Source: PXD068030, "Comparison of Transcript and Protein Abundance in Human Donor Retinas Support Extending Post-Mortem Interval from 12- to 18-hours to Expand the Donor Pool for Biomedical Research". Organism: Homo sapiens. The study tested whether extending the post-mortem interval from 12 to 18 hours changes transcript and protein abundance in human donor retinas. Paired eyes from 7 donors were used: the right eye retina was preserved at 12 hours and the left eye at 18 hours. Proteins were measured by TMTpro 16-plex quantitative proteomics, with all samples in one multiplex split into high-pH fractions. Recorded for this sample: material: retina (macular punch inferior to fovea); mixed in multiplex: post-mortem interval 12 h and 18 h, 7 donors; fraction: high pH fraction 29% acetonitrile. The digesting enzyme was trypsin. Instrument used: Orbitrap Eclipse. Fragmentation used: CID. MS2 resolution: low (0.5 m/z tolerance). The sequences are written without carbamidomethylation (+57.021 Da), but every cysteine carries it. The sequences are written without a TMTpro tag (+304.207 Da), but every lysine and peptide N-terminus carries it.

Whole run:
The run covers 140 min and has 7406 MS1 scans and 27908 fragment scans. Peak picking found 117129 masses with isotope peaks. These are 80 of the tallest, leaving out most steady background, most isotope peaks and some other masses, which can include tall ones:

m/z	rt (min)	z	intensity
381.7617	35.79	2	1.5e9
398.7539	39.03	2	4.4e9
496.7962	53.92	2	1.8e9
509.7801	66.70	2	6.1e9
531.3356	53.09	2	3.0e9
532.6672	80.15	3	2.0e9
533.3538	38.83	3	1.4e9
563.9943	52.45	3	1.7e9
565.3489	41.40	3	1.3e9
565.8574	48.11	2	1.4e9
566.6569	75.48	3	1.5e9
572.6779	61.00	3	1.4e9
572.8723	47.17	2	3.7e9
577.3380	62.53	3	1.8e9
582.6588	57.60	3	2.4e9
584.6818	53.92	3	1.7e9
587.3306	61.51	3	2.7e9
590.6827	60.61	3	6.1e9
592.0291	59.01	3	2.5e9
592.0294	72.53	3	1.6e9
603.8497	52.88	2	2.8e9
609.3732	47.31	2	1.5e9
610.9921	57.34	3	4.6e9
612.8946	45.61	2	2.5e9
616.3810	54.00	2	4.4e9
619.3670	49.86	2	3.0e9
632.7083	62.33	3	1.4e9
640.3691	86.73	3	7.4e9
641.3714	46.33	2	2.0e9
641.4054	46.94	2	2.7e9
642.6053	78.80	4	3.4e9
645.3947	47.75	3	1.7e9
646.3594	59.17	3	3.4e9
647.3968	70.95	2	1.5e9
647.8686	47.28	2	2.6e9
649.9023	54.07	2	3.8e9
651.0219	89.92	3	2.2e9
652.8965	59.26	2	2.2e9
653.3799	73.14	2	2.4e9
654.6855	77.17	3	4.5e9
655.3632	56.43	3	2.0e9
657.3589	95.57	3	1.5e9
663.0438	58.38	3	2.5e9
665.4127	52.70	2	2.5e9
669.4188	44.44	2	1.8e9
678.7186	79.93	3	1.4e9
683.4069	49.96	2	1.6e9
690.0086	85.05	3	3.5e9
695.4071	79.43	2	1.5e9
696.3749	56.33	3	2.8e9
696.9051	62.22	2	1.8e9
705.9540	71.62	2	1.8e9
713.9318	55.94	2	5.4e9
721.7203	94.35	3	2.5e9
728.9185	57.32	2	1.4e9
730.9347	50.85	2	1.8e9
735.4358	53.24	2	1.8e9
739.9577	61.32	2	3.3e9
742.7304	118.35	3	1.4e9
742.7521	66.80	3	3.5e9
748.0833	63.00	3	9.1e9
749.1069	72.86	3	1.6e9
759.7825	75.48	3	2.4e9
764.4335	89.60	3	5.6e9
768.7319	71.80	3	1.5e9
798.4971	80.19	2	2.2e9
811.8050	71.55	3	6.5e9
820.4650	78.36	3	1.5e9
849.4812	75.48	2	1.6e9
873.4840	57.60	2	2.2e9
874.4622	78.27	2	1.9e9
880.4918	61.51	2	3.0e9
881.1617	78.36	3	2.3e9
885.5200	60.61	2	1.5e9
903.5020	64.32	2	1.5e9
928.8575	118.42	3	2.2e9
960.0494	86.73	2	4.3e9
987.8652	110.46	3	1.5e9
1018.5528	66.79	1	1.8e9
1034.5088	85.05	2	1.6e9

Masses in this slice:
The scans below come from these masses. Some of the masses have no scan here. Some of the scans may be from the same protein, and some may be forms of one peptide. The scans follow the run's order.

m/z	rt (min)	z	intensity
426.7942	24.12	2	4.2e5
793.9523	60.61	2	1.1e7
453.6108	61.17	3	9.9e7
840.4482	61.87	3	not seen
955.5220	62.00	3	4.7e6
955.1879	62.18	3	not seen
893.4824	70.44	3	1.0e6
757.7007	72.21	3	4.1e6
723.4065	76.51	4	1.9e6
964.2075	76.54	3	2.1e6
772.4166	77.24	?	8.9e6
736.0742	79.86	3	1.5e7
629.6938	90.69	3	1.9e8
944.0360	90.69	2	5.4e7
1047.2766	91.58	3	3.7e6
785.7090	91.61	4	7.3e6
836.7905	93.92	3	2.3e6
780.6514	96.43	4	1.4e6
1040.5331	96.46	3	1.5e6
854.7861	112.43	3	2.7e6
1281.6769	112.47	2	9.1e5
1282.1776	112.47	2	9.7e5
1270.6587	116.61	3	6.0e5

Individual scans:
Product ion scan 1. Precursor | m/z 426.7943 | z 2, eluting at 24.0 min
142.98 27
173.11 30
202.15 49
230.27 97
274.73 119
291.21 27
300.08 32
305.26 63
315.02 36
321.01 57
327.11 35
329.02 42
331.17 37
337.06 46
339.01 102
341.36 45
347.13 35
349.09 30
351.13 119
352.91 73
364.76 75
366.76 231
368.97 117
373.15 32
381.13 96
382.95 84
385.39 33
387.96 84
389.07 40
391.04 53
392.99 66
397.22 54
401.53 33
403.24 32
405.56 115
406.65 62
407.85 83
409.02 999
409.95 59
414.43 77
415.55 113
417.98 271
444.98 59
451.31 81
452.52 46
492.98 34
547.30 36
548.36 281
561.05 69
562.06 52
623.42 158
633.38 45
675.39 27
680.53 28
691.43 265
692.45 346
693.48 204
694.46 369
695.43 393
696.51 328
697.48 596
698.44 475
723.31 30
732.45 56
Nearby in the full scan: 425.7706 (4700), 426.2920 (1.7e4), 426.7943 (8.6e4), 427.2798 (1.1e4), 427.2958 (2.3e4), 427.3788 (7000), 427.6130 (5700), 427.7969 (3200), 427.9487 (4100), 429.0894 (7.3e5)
Best match: unknown

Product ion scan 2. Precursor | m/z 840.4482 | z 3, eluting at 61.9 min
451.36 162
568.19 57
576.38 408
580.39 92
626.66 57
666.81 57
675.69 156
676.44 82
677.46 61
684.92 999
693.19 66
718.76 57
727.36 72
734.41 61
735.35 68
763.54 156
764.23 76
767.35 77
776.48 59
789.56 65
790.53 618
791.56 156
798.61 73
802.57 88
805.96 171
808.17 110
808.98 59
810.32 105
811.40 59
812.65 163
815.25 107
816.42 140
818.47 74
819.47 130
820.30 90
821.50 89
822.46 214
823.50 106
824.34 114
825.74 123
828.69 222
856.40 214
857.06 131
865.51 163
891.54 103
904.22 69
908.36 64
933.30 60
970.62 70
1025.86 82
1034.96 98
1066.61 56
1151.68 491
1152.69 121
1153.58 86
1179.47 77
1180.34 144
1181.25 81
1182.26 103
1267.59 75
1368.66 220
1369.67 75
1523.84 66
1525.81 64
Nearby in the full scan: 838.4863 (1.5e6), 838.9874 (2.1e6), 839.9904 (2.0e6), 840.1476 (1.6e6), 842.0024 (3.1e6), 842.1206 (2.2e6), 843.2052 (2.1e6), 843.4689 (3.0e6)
Best match: GMQLSGSTSNTPYTPLEK 0.99
Source protein: Bridge-like lipid transfer protein family member 1 (BLTP1, Q2LD37)
Peak labels: y1 (451.36) | y2 (580.39) | y4 (790.53) | y5 (891.54) | y7 (1151.68) | y7^2 (576.38) | y10^2 (727.36) | b4 (734.41) | b8 (1066.61) | b10 (1267.59) | b11 (1368.66) | b11^2 (684.92) | b13^2 (815.25) | b14^2 (865.51) | b16^2 (970.62) | b17^2 (1034.96) | y12-H2O^2 (812.65) | b13-H2O^2 (805.96) | b14-H2O^2 (856.40) | y4 iso1 (791.56) | y7 iso1 (1152.69) | b11 iso1 (1369.67)

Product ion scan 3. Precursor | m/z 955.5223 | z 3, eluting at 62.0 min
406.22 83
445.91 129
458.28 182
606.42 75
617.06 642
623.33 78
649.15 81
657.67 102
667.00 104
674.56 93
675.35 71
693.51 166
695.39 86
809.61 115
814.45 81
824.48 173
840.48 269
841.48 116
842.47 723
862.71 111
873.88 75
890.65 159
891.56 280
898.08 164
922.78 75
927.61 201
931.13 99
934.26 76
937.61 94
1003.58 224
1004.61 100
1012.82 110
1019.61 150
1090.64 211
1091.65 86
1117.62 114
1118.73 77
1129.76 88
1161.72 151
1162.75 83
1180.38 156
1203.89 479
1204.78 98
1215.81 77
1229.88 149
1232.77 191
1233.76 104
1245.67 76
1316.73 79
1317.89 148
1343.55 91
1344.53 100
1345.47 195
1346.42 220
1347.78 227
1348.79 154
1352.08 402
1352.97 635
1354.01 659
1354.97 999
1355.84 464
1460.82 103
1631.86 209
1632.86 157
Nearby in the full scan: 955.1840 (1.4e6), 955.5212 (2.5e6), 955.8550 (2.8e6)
Best match: TVTSFYNQSAIDAAAEKPSVR picked at isotope +1 0.99
Source protein: Branched-chain alpha-ketoacid dehydrogenase kinase (BCKDK, O14874)
Peak labels: y4 (458.28) | y5 (890.65) | y5^2 (445.91) | y6 (1019.61) | y7 (1090.64) | y8 (1161.72) | y9 (1232.77) | y9^2 (617.06) | y10 (1347.78) | y10^2 (674.56) | y11 (1460.82) | y14^2 (873.88) | y15^2 (931.13) | y16^2 (1012.82) | y18^2 (1129.76) | y19^2 (1180.38) | y20^2 (1229.88) | b1 (406.22) | b3 (606.42) | b5 (840.48) | b6 (1003.58) | b7 (1117.62) | b8 (1245.67) | b8^2 (623.33) | b9^2 (667.00) | b12 (1631.86) | b17^2 (1203.89) | b20^2 (1345.47) | y9-NH3 (1215.81) | b4 or b10-H2O^2 (693.51) | b5 iso1 (841.48) | b6 iso1 (1004.61) | y7 iso1 (1091.65) | b7 iso1 (1118.73) | y8 iso1 (1162.75) | y9 iso1 (1233.76) | y10 iso1 (1348.79) | b12 iso1 (1632.86)

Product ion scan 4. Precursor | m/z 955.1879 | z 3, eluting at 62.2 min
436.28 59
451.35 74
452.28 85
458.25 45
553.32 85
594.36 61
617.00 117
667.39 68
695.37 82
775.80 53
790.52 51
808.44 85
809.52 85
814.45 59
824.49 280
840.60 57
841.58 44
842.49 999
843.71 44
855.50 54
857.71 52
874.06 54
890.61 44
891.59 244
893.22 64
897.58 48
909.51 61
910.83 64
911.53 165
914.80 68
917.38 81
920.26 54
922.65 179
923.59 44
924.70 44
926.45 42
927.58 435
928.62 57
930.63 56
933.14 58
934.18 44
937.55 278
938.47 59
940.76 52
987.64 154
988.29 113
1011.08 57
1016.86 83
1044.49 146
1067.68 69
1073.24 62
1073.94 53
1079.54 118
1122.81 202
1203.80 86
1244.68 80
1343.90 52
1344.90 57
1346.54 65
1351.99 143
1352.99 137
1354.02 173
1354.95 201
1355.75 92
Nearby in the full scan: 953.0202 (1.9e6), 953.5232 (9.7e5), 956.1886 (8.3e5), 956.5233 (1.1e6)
Best match: TVTSFYNQSAIDAAAEKPSVR 0.90
Source protein: Branched-chain alpha-ketoacid dehydrogenase kinase (BCKDK, O14874)
Peak labels: y4 (458.25) | y5 (890.61) | y9^2 (617.00) | y14^2 (874.06) | b5 (840.60) | b16^2 (987.64) | b17^2 (1203.80)

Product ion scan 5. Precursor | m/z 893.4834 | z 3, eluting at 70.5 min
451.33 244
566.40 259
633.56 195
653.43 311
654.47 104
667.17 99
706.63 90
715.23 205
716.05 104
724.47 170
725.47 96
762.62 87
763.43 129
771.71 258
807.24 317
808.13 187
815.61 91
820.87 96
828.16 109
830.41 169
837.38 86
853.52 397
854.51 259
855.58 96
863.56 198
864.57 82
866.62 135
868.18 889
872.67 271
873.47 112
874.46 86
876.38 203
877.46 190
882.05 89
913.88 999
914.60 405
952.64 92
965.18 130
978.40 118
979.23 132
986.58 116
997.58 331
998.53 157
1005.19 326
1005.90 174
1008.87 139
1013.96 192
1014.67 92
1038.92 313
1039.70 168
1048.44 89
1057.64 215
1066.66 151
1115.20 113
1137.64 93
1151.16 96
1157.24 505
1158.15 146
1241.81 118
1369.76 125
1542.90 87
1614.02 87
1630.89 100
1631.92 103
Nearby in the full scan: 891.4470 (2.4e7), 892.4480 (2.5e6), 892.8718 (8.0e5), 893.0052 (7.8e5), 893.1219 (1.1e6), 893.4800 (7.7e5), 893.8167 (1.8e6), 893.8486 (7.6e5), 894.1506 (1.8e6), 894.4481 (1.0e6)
Best match: FVSQTNGNLYIANVEASDK 0.90
Source protein: Contactin-1 (CNTN1, Q12860)
Peak labels: y1 (451.33) | y2 (566.40) | y3 (653.43) | y4 (724.47) | y5 (853.52) | y6 (952.64) | y7 (1066.66) | y8 (1137.64) | y12^2 (820.87) | b9^2 (633.56) | b10^2 (715.23) | b11^2 (771.71) | b12^2 (807.24) | b14^2 (913.88) | b15^2 (978.40) | b11-H2O^2 (762.62) | y3 iso1 (654.47) | y4 iso1 (725.47) | y5 iso1 (854.51)

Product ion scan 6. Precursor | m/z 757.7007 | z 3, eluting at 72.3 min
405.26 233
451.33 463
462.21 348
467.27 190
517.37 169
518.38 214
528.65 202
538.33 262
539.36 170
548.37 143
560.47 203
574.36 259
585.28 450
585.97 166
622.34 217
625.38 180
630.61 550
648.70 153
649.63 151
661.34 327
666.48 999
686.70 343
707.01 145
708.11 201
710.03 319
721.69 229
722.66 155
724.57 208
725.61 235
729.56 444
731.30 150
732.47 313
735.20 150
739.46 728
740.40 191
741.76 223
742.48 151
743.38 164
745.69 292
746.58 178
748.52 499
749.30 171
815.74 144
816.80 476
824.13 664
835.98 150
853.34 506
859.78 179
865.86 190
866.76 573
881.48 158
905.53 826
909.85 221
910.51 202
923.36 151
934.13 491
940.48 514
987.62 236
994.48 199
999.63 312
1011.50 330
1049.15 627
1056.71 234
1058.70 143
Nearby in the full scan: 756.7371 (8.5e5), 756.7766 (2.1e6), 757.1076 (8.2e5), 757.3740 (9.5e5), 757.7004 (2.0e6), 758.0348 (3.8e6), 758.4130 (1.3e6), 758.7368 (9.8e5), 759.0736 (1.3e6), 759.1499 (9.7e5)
Best match: DAGIYYCLASNNYGMVR 0.99
Source protein: Contactin-1 (CNTN1, Q12860)
Peak labels: y3 (405.26) | y4 (462.21) | y5 (625.38) | y6 (739.46) | y7 (853.34) | y8 (940.48) | y9 (1011.50) | y12^2 (724.57) | b3 (548.37) | b4 (661.34) | b6 (987.62) | b8^2 (630.61) | b9^2 (666.48) | b10^2 (710.03) | b12^2 (824.13) | b13^2 (905.53) | b14^2 (934.13) | b15^2 (999.63) | b16^2 (1049.15) | y6 iso1 (740.40)

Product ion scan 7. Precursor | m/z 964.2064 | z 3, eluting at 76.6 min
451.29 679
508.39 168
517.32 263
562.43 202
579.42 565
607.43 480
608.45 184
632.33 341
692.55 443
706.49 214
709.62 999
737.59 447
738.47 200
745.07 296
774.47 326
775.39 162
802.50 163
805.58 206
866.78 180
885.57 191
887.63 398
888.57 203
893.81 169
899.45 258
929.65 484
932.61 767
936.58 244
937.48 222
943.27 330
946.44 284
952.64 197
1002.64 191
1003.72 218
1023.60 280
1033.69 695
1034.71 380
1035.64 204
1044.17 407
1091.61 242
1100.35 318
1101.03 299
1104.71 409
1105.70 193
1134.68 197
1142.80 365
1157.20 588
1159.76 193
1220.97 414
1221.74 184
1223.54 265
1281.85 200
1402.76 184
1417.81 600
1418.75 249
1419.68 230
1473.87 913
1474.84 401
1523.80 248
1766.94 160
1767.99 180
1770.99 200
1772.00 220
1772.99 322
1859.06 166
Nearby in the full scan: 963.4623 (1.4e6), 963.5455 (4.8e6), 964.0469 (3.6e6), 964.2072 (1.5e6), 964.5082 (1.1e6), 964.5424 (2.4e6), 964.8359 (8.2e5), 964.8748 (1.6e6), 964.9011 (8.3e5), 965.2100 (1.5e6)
Best match: SLVAVINSAQDAPSEAPTEVGVK 0.99
Source protein: Contactin-1 (CNTN1, Q12860)
Peak labels: y1 (451.29) | y3 (607.43) | y4 (706.49) | y6 (936.58) | y7 (1033.69) | y7^2 (517.32) | y8 (1104.71) | y11 (1417.81) | y11^2 (709.62) | y12^2 (745.07) | y13^2 (802.50) | y14^2 (866.78) | y17^2 (1002.64) | b5 (774.47) | b6 (887.63) | b9 (1159.76) | b11 (1402.76) | b12 (1473.87) | b12^2 (737.59) | b16^2 (929.65) | b20^2 (1142.80) | b22^2 (1220.97) | y3 iso1 (608.45) | b5 iso1 (775.39) | b6 iso1 (888.57) | y7 iso1 (1034.71) | y8 iso1 (1105.70) | y11 iso1 (1418.75) | b12 iso1 (1474.84)

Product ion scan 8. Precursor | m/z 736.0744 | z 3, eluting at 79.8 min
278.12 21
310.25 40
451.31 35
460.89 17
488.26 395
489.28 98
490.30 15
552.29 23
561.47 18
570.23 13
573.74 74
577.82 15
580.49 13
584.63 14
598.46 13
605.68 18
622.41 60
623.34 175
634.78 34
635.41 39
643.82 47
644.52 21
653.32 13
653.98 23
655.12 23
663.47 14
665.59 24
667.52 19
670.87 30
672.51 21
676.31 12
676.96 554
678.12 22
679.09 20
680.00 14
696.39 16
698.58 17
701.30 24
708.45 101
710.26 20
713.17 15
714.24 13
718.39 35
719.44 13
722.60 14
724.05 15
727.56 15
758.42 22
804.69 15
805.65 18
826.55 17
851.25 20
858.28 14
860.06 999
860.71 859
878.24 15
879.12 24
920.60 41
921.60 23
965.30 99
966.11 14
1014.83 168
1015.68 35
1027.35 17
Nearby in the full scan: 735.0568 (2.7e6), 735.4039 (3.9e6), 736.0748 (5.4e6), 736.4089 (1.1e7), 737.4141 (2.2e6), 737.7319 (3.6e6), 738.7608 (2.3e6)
Best match: EVYLQDSFKPLVC 0.99
Source protein: 5'-AMP-activated protein kinase subunit gamma-1 (PRKAG1, P54619)
Peak labels: y2 (278.12) | y4 (488.26) | b8^2 (643.82) | b9^2 (860.06) | b11^2 (965.30) | b12^2 (1014.83) | y4 iso1 (489.28)

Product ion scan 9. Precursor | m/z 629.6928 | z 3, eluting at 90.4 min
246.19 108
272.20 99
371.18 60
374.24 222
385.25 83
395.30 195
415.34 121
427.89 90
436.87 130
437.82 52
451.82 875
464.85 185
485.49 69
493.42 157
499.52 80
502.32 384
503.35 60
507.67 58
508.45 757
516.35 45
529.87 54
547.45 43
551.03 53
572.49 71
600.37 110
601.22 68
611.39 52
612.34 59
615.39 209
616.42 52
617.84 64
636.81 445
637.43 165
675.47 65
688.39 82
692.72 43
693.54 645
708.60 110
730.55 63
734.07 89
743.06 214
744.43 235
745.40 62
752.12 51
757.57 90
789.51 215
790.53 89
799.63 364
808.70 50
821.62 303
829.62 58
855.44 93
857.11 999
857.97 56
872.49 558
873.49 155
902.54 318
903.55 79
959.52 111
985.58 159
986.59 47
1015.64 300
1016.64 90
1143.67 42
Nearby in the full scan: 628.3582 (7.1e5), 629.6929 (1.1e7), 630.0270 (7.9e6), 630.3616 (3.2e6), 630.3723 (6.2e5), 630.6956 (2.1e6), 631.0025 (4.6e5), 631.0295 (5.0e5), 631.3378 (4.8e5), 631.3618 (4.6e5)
Best match: ELQNLIQELQQAR 0.99
Source protein: Calbindin (CALB1, P05937)
Peak labels: y2 (246.19) | y3 (374.24) | y4 (502.32) | y5 (615.39) | y6 (744.43) | y7 (872.49) | y7^2 (436.87) | y8 (985.58) | y8^2 (493.42) | b2 (547.45) | b3 (675.47) | b4 (789.51) | b4^2 (395.30) | b5 (902.54) | b5^2 (451.82) | b6 (1015.64) | b6^2 (508.45) | b7 (1143.67) | b7^2 (572.49) | b8^2 (636.81) | b9^2 (693.54) | b10^2 (757.57) | b11^2 (821.62) | b12^2 (857.11) | y7-NH3 (855.44) | y7-H2O^2 (427.89) | b6-H2O^2 (499.52) | y4 iso1 (503.35) | y5 iso1 (616.42) | y6 iso1 (745.40) | b4 iso1 (790.53) | y7 iso1 (873.49) | b5 iso1 (903.55) | y8 iso1 (986.59) | b6 iso1 (1016.64)

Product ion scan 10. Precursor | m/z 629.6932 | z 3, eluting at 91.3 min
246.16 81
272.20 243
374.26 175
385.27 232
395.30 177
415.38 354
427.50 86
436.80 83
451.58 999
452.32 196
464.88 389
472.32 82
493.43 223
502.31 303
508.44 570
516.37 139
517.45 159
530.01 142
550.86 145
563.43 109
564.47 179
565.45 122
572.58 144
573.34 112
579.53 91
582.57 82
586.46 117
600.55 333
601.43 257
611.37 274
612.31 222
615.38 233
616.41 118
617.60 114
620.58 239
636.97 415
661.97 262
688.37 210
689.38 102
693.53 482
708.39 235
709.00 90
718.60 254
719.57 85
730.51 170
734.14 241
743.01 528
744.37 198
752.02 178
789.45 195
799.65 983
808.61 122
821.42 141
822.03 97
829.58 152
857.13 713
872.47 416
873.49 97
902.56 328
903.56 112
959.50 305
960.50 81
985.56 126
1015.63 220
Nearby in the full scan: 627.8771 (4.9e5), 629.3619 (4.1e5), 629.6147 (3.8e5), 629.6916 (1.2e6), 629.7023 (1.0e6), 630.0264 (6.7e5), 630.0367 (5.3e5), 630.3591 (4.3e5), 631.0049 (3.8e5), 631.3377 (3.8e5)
The same precursor as scan 9. The peaks in common include scan 9's y3, y4, y5, y6, y7, y7^2, y8 and y8^2.
Best match: ELQNLIQELQQAR 0.99
Source protein: Calbindin (CALB1, P05937)
Peak labels: y2 (246.16) | y3 (374.26) | y4 (502.31) | y5 (615.38) | y6 (744.37) | y7 (872.47) | y7^2 (436.80) | y8 (985.56) | y8^2 (493.43) | b4 (789.45) | b5 (902.56) | b6 (1015.63) | b6^2 (508.44) | b7^2 (572.58) | b8^2 (636.97) | b9^2 (693.53) | b11^2 (821.42) | b12^2 (857.13) | y5 iso1 (616.41) | y7 iso1 (873.49) | b5 iso1 (903.56)

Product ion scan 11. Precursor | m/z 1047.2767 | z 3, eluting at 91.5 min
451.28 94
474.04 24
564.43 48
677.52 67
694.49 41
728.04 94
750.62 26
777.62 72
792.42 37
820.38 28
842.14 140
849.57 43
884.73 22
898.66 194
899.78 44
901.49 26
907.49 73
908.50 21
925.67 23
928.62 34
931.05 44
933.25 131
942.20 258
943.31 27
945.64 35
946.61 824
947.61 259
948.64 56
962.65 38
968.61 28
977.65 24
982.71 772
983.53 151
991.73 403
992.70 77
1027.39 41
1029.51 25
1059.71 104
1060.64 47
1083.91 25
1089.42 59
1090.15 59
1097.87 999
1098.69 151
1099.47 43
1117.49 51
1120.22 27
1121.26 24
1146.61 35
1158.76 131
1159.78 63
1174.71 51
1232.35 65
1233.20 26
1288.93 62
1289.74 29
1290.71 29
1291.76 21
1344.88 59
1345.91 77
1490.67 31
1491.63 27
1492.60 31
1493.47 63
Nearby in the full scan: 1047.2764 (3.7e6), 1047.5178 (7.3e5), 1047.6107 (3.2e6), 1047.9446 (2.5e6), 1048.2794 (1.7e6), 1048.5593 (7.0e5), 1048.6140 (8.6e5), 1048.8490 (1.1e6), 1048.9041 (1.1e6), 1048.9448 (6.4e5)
Best match: ENMIDKDVELSVVLPGDIIK 0.99
Source protein: Cordon-bleu protein-like 1 (COBLL1, Q53SF7)
Peak labels: y1 (451.28) | y2 (564.43) | y3 (677.52) | y5 (849.57) | y6 (946.61) | y7 (1059.71) | y8 (1158.76) | y10 (1344.88) | b4 (792.42) | b5 (907.49) | b7^2 (728.04) | b9^2 (842.14) | b10^2 (898.66) | b11^2 (942.20) | b12^2 (991.73) | b14^2 (1097.87) | b17^2 (1232.35) | b18^2 (1288.93) | y6-H2O (928.62) | b11-H2O^2 (933.25) | b12-H2O^2 (982.71) | b5 iso1 (908.50) | y6 iso1 (947.61) | y7 iso1 (1060.64) | y8 iso1 (1159.78)

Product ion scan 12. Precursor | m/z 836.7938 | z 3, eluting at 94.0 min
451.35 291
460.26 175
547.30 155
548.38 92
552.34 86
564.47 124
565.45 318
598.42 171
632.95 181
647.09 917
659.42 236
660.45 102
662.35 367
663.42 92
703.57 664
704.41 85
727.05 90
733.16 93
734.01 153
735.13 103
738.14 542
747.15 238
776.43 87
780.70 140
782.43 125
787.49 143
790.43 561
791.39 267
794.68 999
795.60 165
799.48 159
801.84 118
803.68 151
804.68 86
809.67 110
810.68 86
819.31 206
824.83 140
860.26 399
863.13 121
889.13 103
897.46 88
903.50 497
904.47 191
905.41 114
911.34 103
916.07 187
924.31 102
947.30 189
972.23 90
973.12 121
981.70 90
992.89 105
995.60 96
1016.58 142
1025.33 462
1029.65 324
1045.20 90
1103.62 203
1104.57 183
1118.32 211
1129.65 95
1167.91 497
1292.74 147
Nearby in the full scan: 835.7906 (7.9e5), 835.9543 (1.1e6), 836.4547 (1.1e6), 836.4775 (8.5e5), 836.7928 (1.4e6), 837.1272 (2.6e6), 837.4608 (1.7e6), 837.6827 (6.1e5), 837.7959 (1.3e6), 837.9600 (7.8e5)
Best match: QLIGIQDGYLSLLQDSGEVR 0.99
Source protein: Eukaryotic translation initiation factor 5A-1 (EIF5A, P63241)
Peak labels: y4 (460.26) | y5 (547.30) | y6 (662.35) | y7 (790.43) | y8 (903.50) | y9 (1016.58) | y10 (1103.62) | y10^2 (552.34) | y14^2 (776.43) | b3 (659.42) | b8 (1129.65) | b8^2 (565.45) | b9 (1292.74) | b9^2 (647.09) | b10^2 (703.57) | b11^2 (747.15) | b12^2 (803.68) | b13^2 (860.26) | b14^2 (924.31) | b15^2 (981.70) | b16^2 (1025.33) | b18^2 (1118.32) | b19^2 (1167.91) | b11-H2O^2 (738.14) | b12-H2O^2 (794.68) | b3 iso1 (660.45) | y6 iso1 (663.42) | y7 iso1 (791.39) | y8 iso1 (904.47)

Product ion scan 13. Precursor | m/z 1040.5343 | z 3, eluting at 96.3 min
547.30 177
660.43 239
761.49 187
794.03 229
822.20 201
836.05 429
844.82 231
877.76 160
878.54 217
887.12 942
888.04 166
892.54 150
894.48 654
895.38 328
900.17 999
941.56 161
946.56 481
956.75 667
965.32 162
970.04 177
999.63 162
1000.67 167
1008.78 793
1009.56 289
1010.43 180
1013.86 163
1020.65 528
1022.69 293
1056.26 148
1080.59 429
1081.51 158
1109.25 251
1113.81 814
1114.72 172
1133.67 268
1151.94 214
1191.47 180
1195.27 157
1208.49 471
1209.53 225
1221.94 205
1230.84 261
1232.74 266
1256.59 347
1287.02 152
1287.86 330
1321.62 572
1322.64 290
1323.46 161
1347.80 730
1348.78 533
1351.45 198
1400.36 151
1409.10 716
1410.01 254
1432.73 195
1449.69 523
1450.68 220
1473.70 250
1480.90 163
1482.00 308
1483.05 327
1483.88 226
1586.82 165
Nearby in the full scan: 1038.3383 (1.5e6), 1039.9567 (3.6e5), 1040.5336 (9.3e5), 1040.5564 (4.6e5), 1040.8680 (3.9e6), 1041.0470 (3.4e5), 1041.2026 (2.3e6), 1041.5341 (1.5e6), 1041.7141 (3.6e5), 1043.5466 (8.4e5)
Best match: ELLTMQLVDWHQLQADSFIQDER 0.99
Source protein: Nuclear pore complex protein Nup98-Nup96 (NUP98, P52948)
Peak labels: y4 (547.30) | y7 (894.48) | y9 (1080.59) | y10 (1208.49) | y11 (1321.62) | y12 (1449.69) | y13 (1586.82) | y13^2 (794.03) | y14^2 (887.12) | b4 (761.49) | b5 (892.54) | b7 (1133.67) | b8 (1232.74) | b9 (1347.80) | b11^2 (836.05) | b12^2 (900.17) | b13^2 (956.75) | b15^2 (1056.26) | b16^2 (1113.81) | b20^2 (1351.45) | b21^2 (1409.10) | b22^2 (1473.70) | y12-NH3 (1432.73) | b3 or y5 (660.43) | b6 or b14^2 (1020.65) | b18^2 or y20^2 (1230.84) | y21^2 or b19^2 (1287.02) | y7 iso1 (895.38) | y9 iso1 (1081.51) | y10 iso1 (1209.53) | y11 iso1 (1322.64) | b9 iso1 (1348.78) | y12 iso1 (1450.68)

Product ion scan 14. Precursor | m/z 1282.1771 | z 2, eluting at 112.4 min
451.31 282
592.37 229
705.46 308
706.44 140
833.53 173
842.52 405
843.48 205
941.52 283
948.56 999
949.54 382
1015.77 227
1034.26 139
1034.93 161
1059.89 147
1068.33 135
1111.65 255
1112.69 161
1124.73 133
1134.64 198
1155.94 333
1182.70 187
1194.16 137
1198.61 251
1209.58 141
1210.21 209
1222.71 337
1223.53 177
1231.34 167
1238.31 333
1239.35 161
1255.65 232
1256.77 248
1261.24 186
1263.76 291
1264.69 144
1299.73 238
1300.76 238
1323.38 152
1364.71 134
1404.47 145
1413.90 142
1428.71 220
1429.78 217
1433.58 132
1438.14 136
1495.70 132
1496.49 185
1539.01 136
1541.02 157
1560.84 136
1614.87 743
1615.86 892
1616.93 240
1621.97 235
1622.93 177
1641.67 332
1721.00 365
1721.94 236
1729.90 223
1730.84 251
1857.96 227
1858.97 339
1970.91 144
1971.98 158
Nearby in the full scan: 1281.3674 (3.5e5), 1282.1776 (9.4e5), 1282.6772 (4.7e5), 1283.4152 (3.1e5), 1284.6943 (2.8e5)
Best match: SSLIQDWETSGLVYLDYIR picked at isotope +1 0.99
Source protein: Nuclear pore complex protein Nup98-Nup96 (NUP98, P52948)
Peak labels: y6 (842.52) | y7 (941.52) | y9 (1111.65) | y10 (1198.61) | y11 (1299.73) | y12 (1428.71) | y13 (1614.87) | y14 (1729.90) | y15 (1857.96) | y16 (1970.91) | b3 (592.37) | b4 (705.46) | b5 (833.53) | b6 (948.56) | b7 (1134.64) | b8 (1263.76) | b9 (1364.71) | b12 (1621.97) | b13 (1721.00) | y3 or a2 (451.31) | b4 iso1 (706.44) | y6 iso1 (843.48) | b6 iso1 (949.54) | y9 iso1 (1112.69) | b8 iso1 (1264.69) | y11 iso1 (1300.76) | y12 iso1 (1429.78) | y13 iso1 (1615.86) | b12 iso1 (1622.93) | b13 iso1 (1721.94) | y14 iso1 (1730.84) | y16 iso1 (1971.98)

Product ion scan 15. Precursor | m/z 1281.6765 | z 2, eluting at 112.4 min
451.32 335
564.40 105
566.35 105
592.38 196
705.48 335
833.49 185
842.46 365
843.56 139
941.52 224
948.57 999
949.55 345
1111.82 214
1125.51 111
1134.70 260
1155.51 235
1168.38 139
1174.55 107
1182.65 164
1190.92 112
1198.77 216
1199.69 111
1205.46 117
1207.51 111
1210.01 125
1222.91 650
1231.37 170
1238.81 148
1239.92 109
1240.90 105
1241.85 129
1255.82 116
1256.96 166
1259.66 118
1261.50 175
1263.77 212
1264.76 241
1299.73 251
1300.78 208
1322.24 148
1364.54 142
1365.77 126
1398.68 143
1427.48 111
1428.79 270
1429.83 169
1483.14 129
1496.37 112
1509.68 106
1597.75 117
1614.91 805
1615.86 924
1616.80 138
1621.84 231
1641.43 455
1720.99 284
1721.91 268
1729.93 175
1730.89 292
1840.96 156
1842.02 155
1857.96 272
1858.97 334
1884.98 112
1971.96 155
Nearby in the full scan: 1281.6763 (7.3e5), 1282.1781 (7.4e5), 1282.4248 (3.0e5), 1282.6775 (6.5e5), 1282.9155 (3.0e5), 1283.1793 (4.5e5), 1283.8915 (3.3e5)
Best match: SSLIQDWETSGLVYLDYIR 0.99
Source protein: Nuclear pore complex protein Nup98-Nup96 (NUP98, P52948)
Peak labels: y4 (566.35) | y6 (842.46) | y7 (941.52) | y10 (1198.77) | y11 (1299.73) | y12 (1428.79) | y13 (1614.91) | y14 (1729.93) | y15 (1857.96) | b3 (592.38) | b4 (705.48) | b5 (833.49) | b6 (948.57) | b7 (1134.70) | b8 (1263.77) | b12 (1621.84) | b13 (1720.99) | y15-NH3 (1840.96) | a3 (564.40) | y3 or a2 (451.32) | y6 iso1 (843.56) | b6 iso1 (949.55) | y10 iso1 (1199.69) | y11 iso1 (1300.78) | y12 iso1 (1429.83) | y13 iso1 (1615.86) | b13 iso1 (1721.91) | y15-NH3 iso1 (1842.02) | y15 iso1 (1858.97)

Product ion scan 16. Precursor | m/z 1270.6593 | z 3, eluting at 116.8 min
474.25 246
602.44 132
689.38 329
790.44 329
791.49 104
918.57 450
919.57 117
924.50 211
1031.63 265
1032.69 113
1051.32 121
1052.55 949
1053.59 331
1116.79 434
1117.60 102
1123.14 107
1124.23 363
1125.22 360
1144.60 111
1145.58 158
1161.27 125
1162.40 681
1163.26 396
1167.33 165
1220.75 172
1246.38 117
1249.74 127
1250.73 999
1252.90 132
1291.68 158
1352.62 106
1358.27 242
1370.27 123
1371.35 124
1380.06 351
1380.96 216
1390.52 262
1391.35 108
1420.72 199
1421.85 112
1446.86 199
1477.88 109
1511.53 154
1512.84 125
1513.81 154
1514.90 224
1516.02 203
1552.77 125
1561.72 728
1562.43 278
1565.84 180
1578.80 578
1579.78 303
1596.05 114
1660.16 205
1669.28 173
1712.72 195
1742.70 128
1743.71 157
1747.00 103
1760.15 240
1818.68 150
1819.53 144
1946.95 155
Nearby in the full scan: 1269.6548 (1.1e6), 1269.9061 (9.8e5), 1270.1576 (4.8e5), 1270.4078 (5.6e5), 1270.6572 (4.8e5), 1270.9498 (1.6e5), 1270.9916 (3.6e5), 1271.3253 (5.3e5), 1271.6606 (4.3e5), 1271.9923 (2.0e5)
Best match: EYGQAAQPAAEGTPASLGAAVYEEILQTSQSIVR 0.99
Source protein: Protein bassoon (BSN, Q9UPA5)
Peak labels: y4 (474.25) | y5 (602.44) | y6 (689.38) | y7 (790.44) | y8 (918.57) | y9 (1031.63) | y10 (1144.60) | y13 (1565.84) | y21^2 (1116.79) | y22^2 (1167.33) | y27^2 (1380.06) | y30^2 (1514.90) | b6 (924.50) | b7 (1052.55) | b9 (1220.75) | b10 (1291.68) | b11 (1420.72) | b12 (1477.88) | b15 (1747.00) | b17 (1946.95) | b21^2 (1123.14) | b25^2 (1390.52) | b26^2 (1446.86) | b30^2 (1669.28) | b31^2 (1712.72) | b33^2 (1818.68) | b29-H2O^2 (1596.05) | b32-H2O^2 (1760.15) | b28^2 or b13-NH3 (1561.72) | b13 or y31^2 (1578.80) | y7 iso1 (791.49) | y8 iso1 (919.57) | b7 iso1 (1053.59) | b11 iso1 (1421.85)

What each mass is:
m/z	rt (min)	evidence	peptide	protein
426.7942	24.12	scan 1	unknown	-
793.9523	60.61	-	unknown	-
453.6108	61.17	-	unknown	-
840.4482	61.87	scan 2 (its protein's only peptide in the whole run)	GMQLSGSTSNTPYTPLEK	BLTP1 (rests on one peptide)
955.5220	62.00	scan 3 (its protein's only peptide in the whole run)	TVTSFYNQSAIDAAAEKPSVR picked at isotope +1	BCKDK (rests on one peptide)
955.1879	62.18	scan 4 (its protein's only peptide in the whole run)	TVTSFYNQSAIDAAAEKPSVR	BCKDK (rests on one peptide)
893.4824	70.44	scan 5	FVSQTNGNLYIANVEASDK	CNTN1
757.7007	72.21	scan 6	DAGIYYCLASNNYGMVR	CNTN1
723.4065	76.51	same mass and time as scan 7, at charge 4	SLVAVINSAQDAPSEAPTEVGVK	CNTN1
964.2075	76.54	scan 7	SLVAVINSAQDAPSEAPTEVGVK	CNTN1
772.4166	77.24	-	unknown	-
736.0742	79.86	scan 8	EVYLQDSFKPLVC	PRKAG1
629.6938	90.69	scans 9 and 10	ELQNLIQELQQAR	CALB1
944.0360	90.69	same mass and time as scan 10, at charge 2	ELQNLIQELQQAR	CALB1
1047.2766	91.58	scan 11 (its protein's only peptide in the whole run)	ENMIDKDVELSVVLPGDIIK	COBLL1 (rests on one peptide)
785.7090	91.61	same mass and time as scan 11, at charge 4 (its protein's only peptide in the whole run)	ENMIDKDVELSVVLPGDIIK	COBLL1 (rests on one peptide)
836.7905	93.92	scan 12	QLIGIQDGYLSLLQDSGEVR	EIF5A
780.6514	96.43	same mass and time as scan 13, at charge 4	ELLTMQLVDWHQLQADSFIQDER	NUP98
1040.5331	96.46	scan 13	ELLTMQLVDWHQLQADSFIQDER	NUP98
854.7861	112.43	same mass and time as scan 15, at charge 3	SSLIQDWETSGLVYLDYIR	NUP98
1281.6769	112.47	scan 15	SSLIQDWETSGLVYLDYIR	NUP98
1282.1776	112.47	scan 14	SSLIQDWETSGLVYLDYIR picked at isotope +1	NUP98
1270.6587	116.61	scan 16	EYGQAAQPAAEGTPASLGAAVYEEILQTSQSIVR	BSN

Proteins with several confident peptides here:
- Scans 5, 6 and 7: 3 peptides of Contactin-1 (CNTN1, Q12860). These scans cover residues 108-124, 188-206 and 796-818 of its 1018 residues.
- Scans 13, 14 and 15: 2 peptides of Nuclear pore complex protein Nup98-Nup96 (NUP98, P52948). These scans cover residues 1373-1395 and 1680-1698 of its 1817 residues.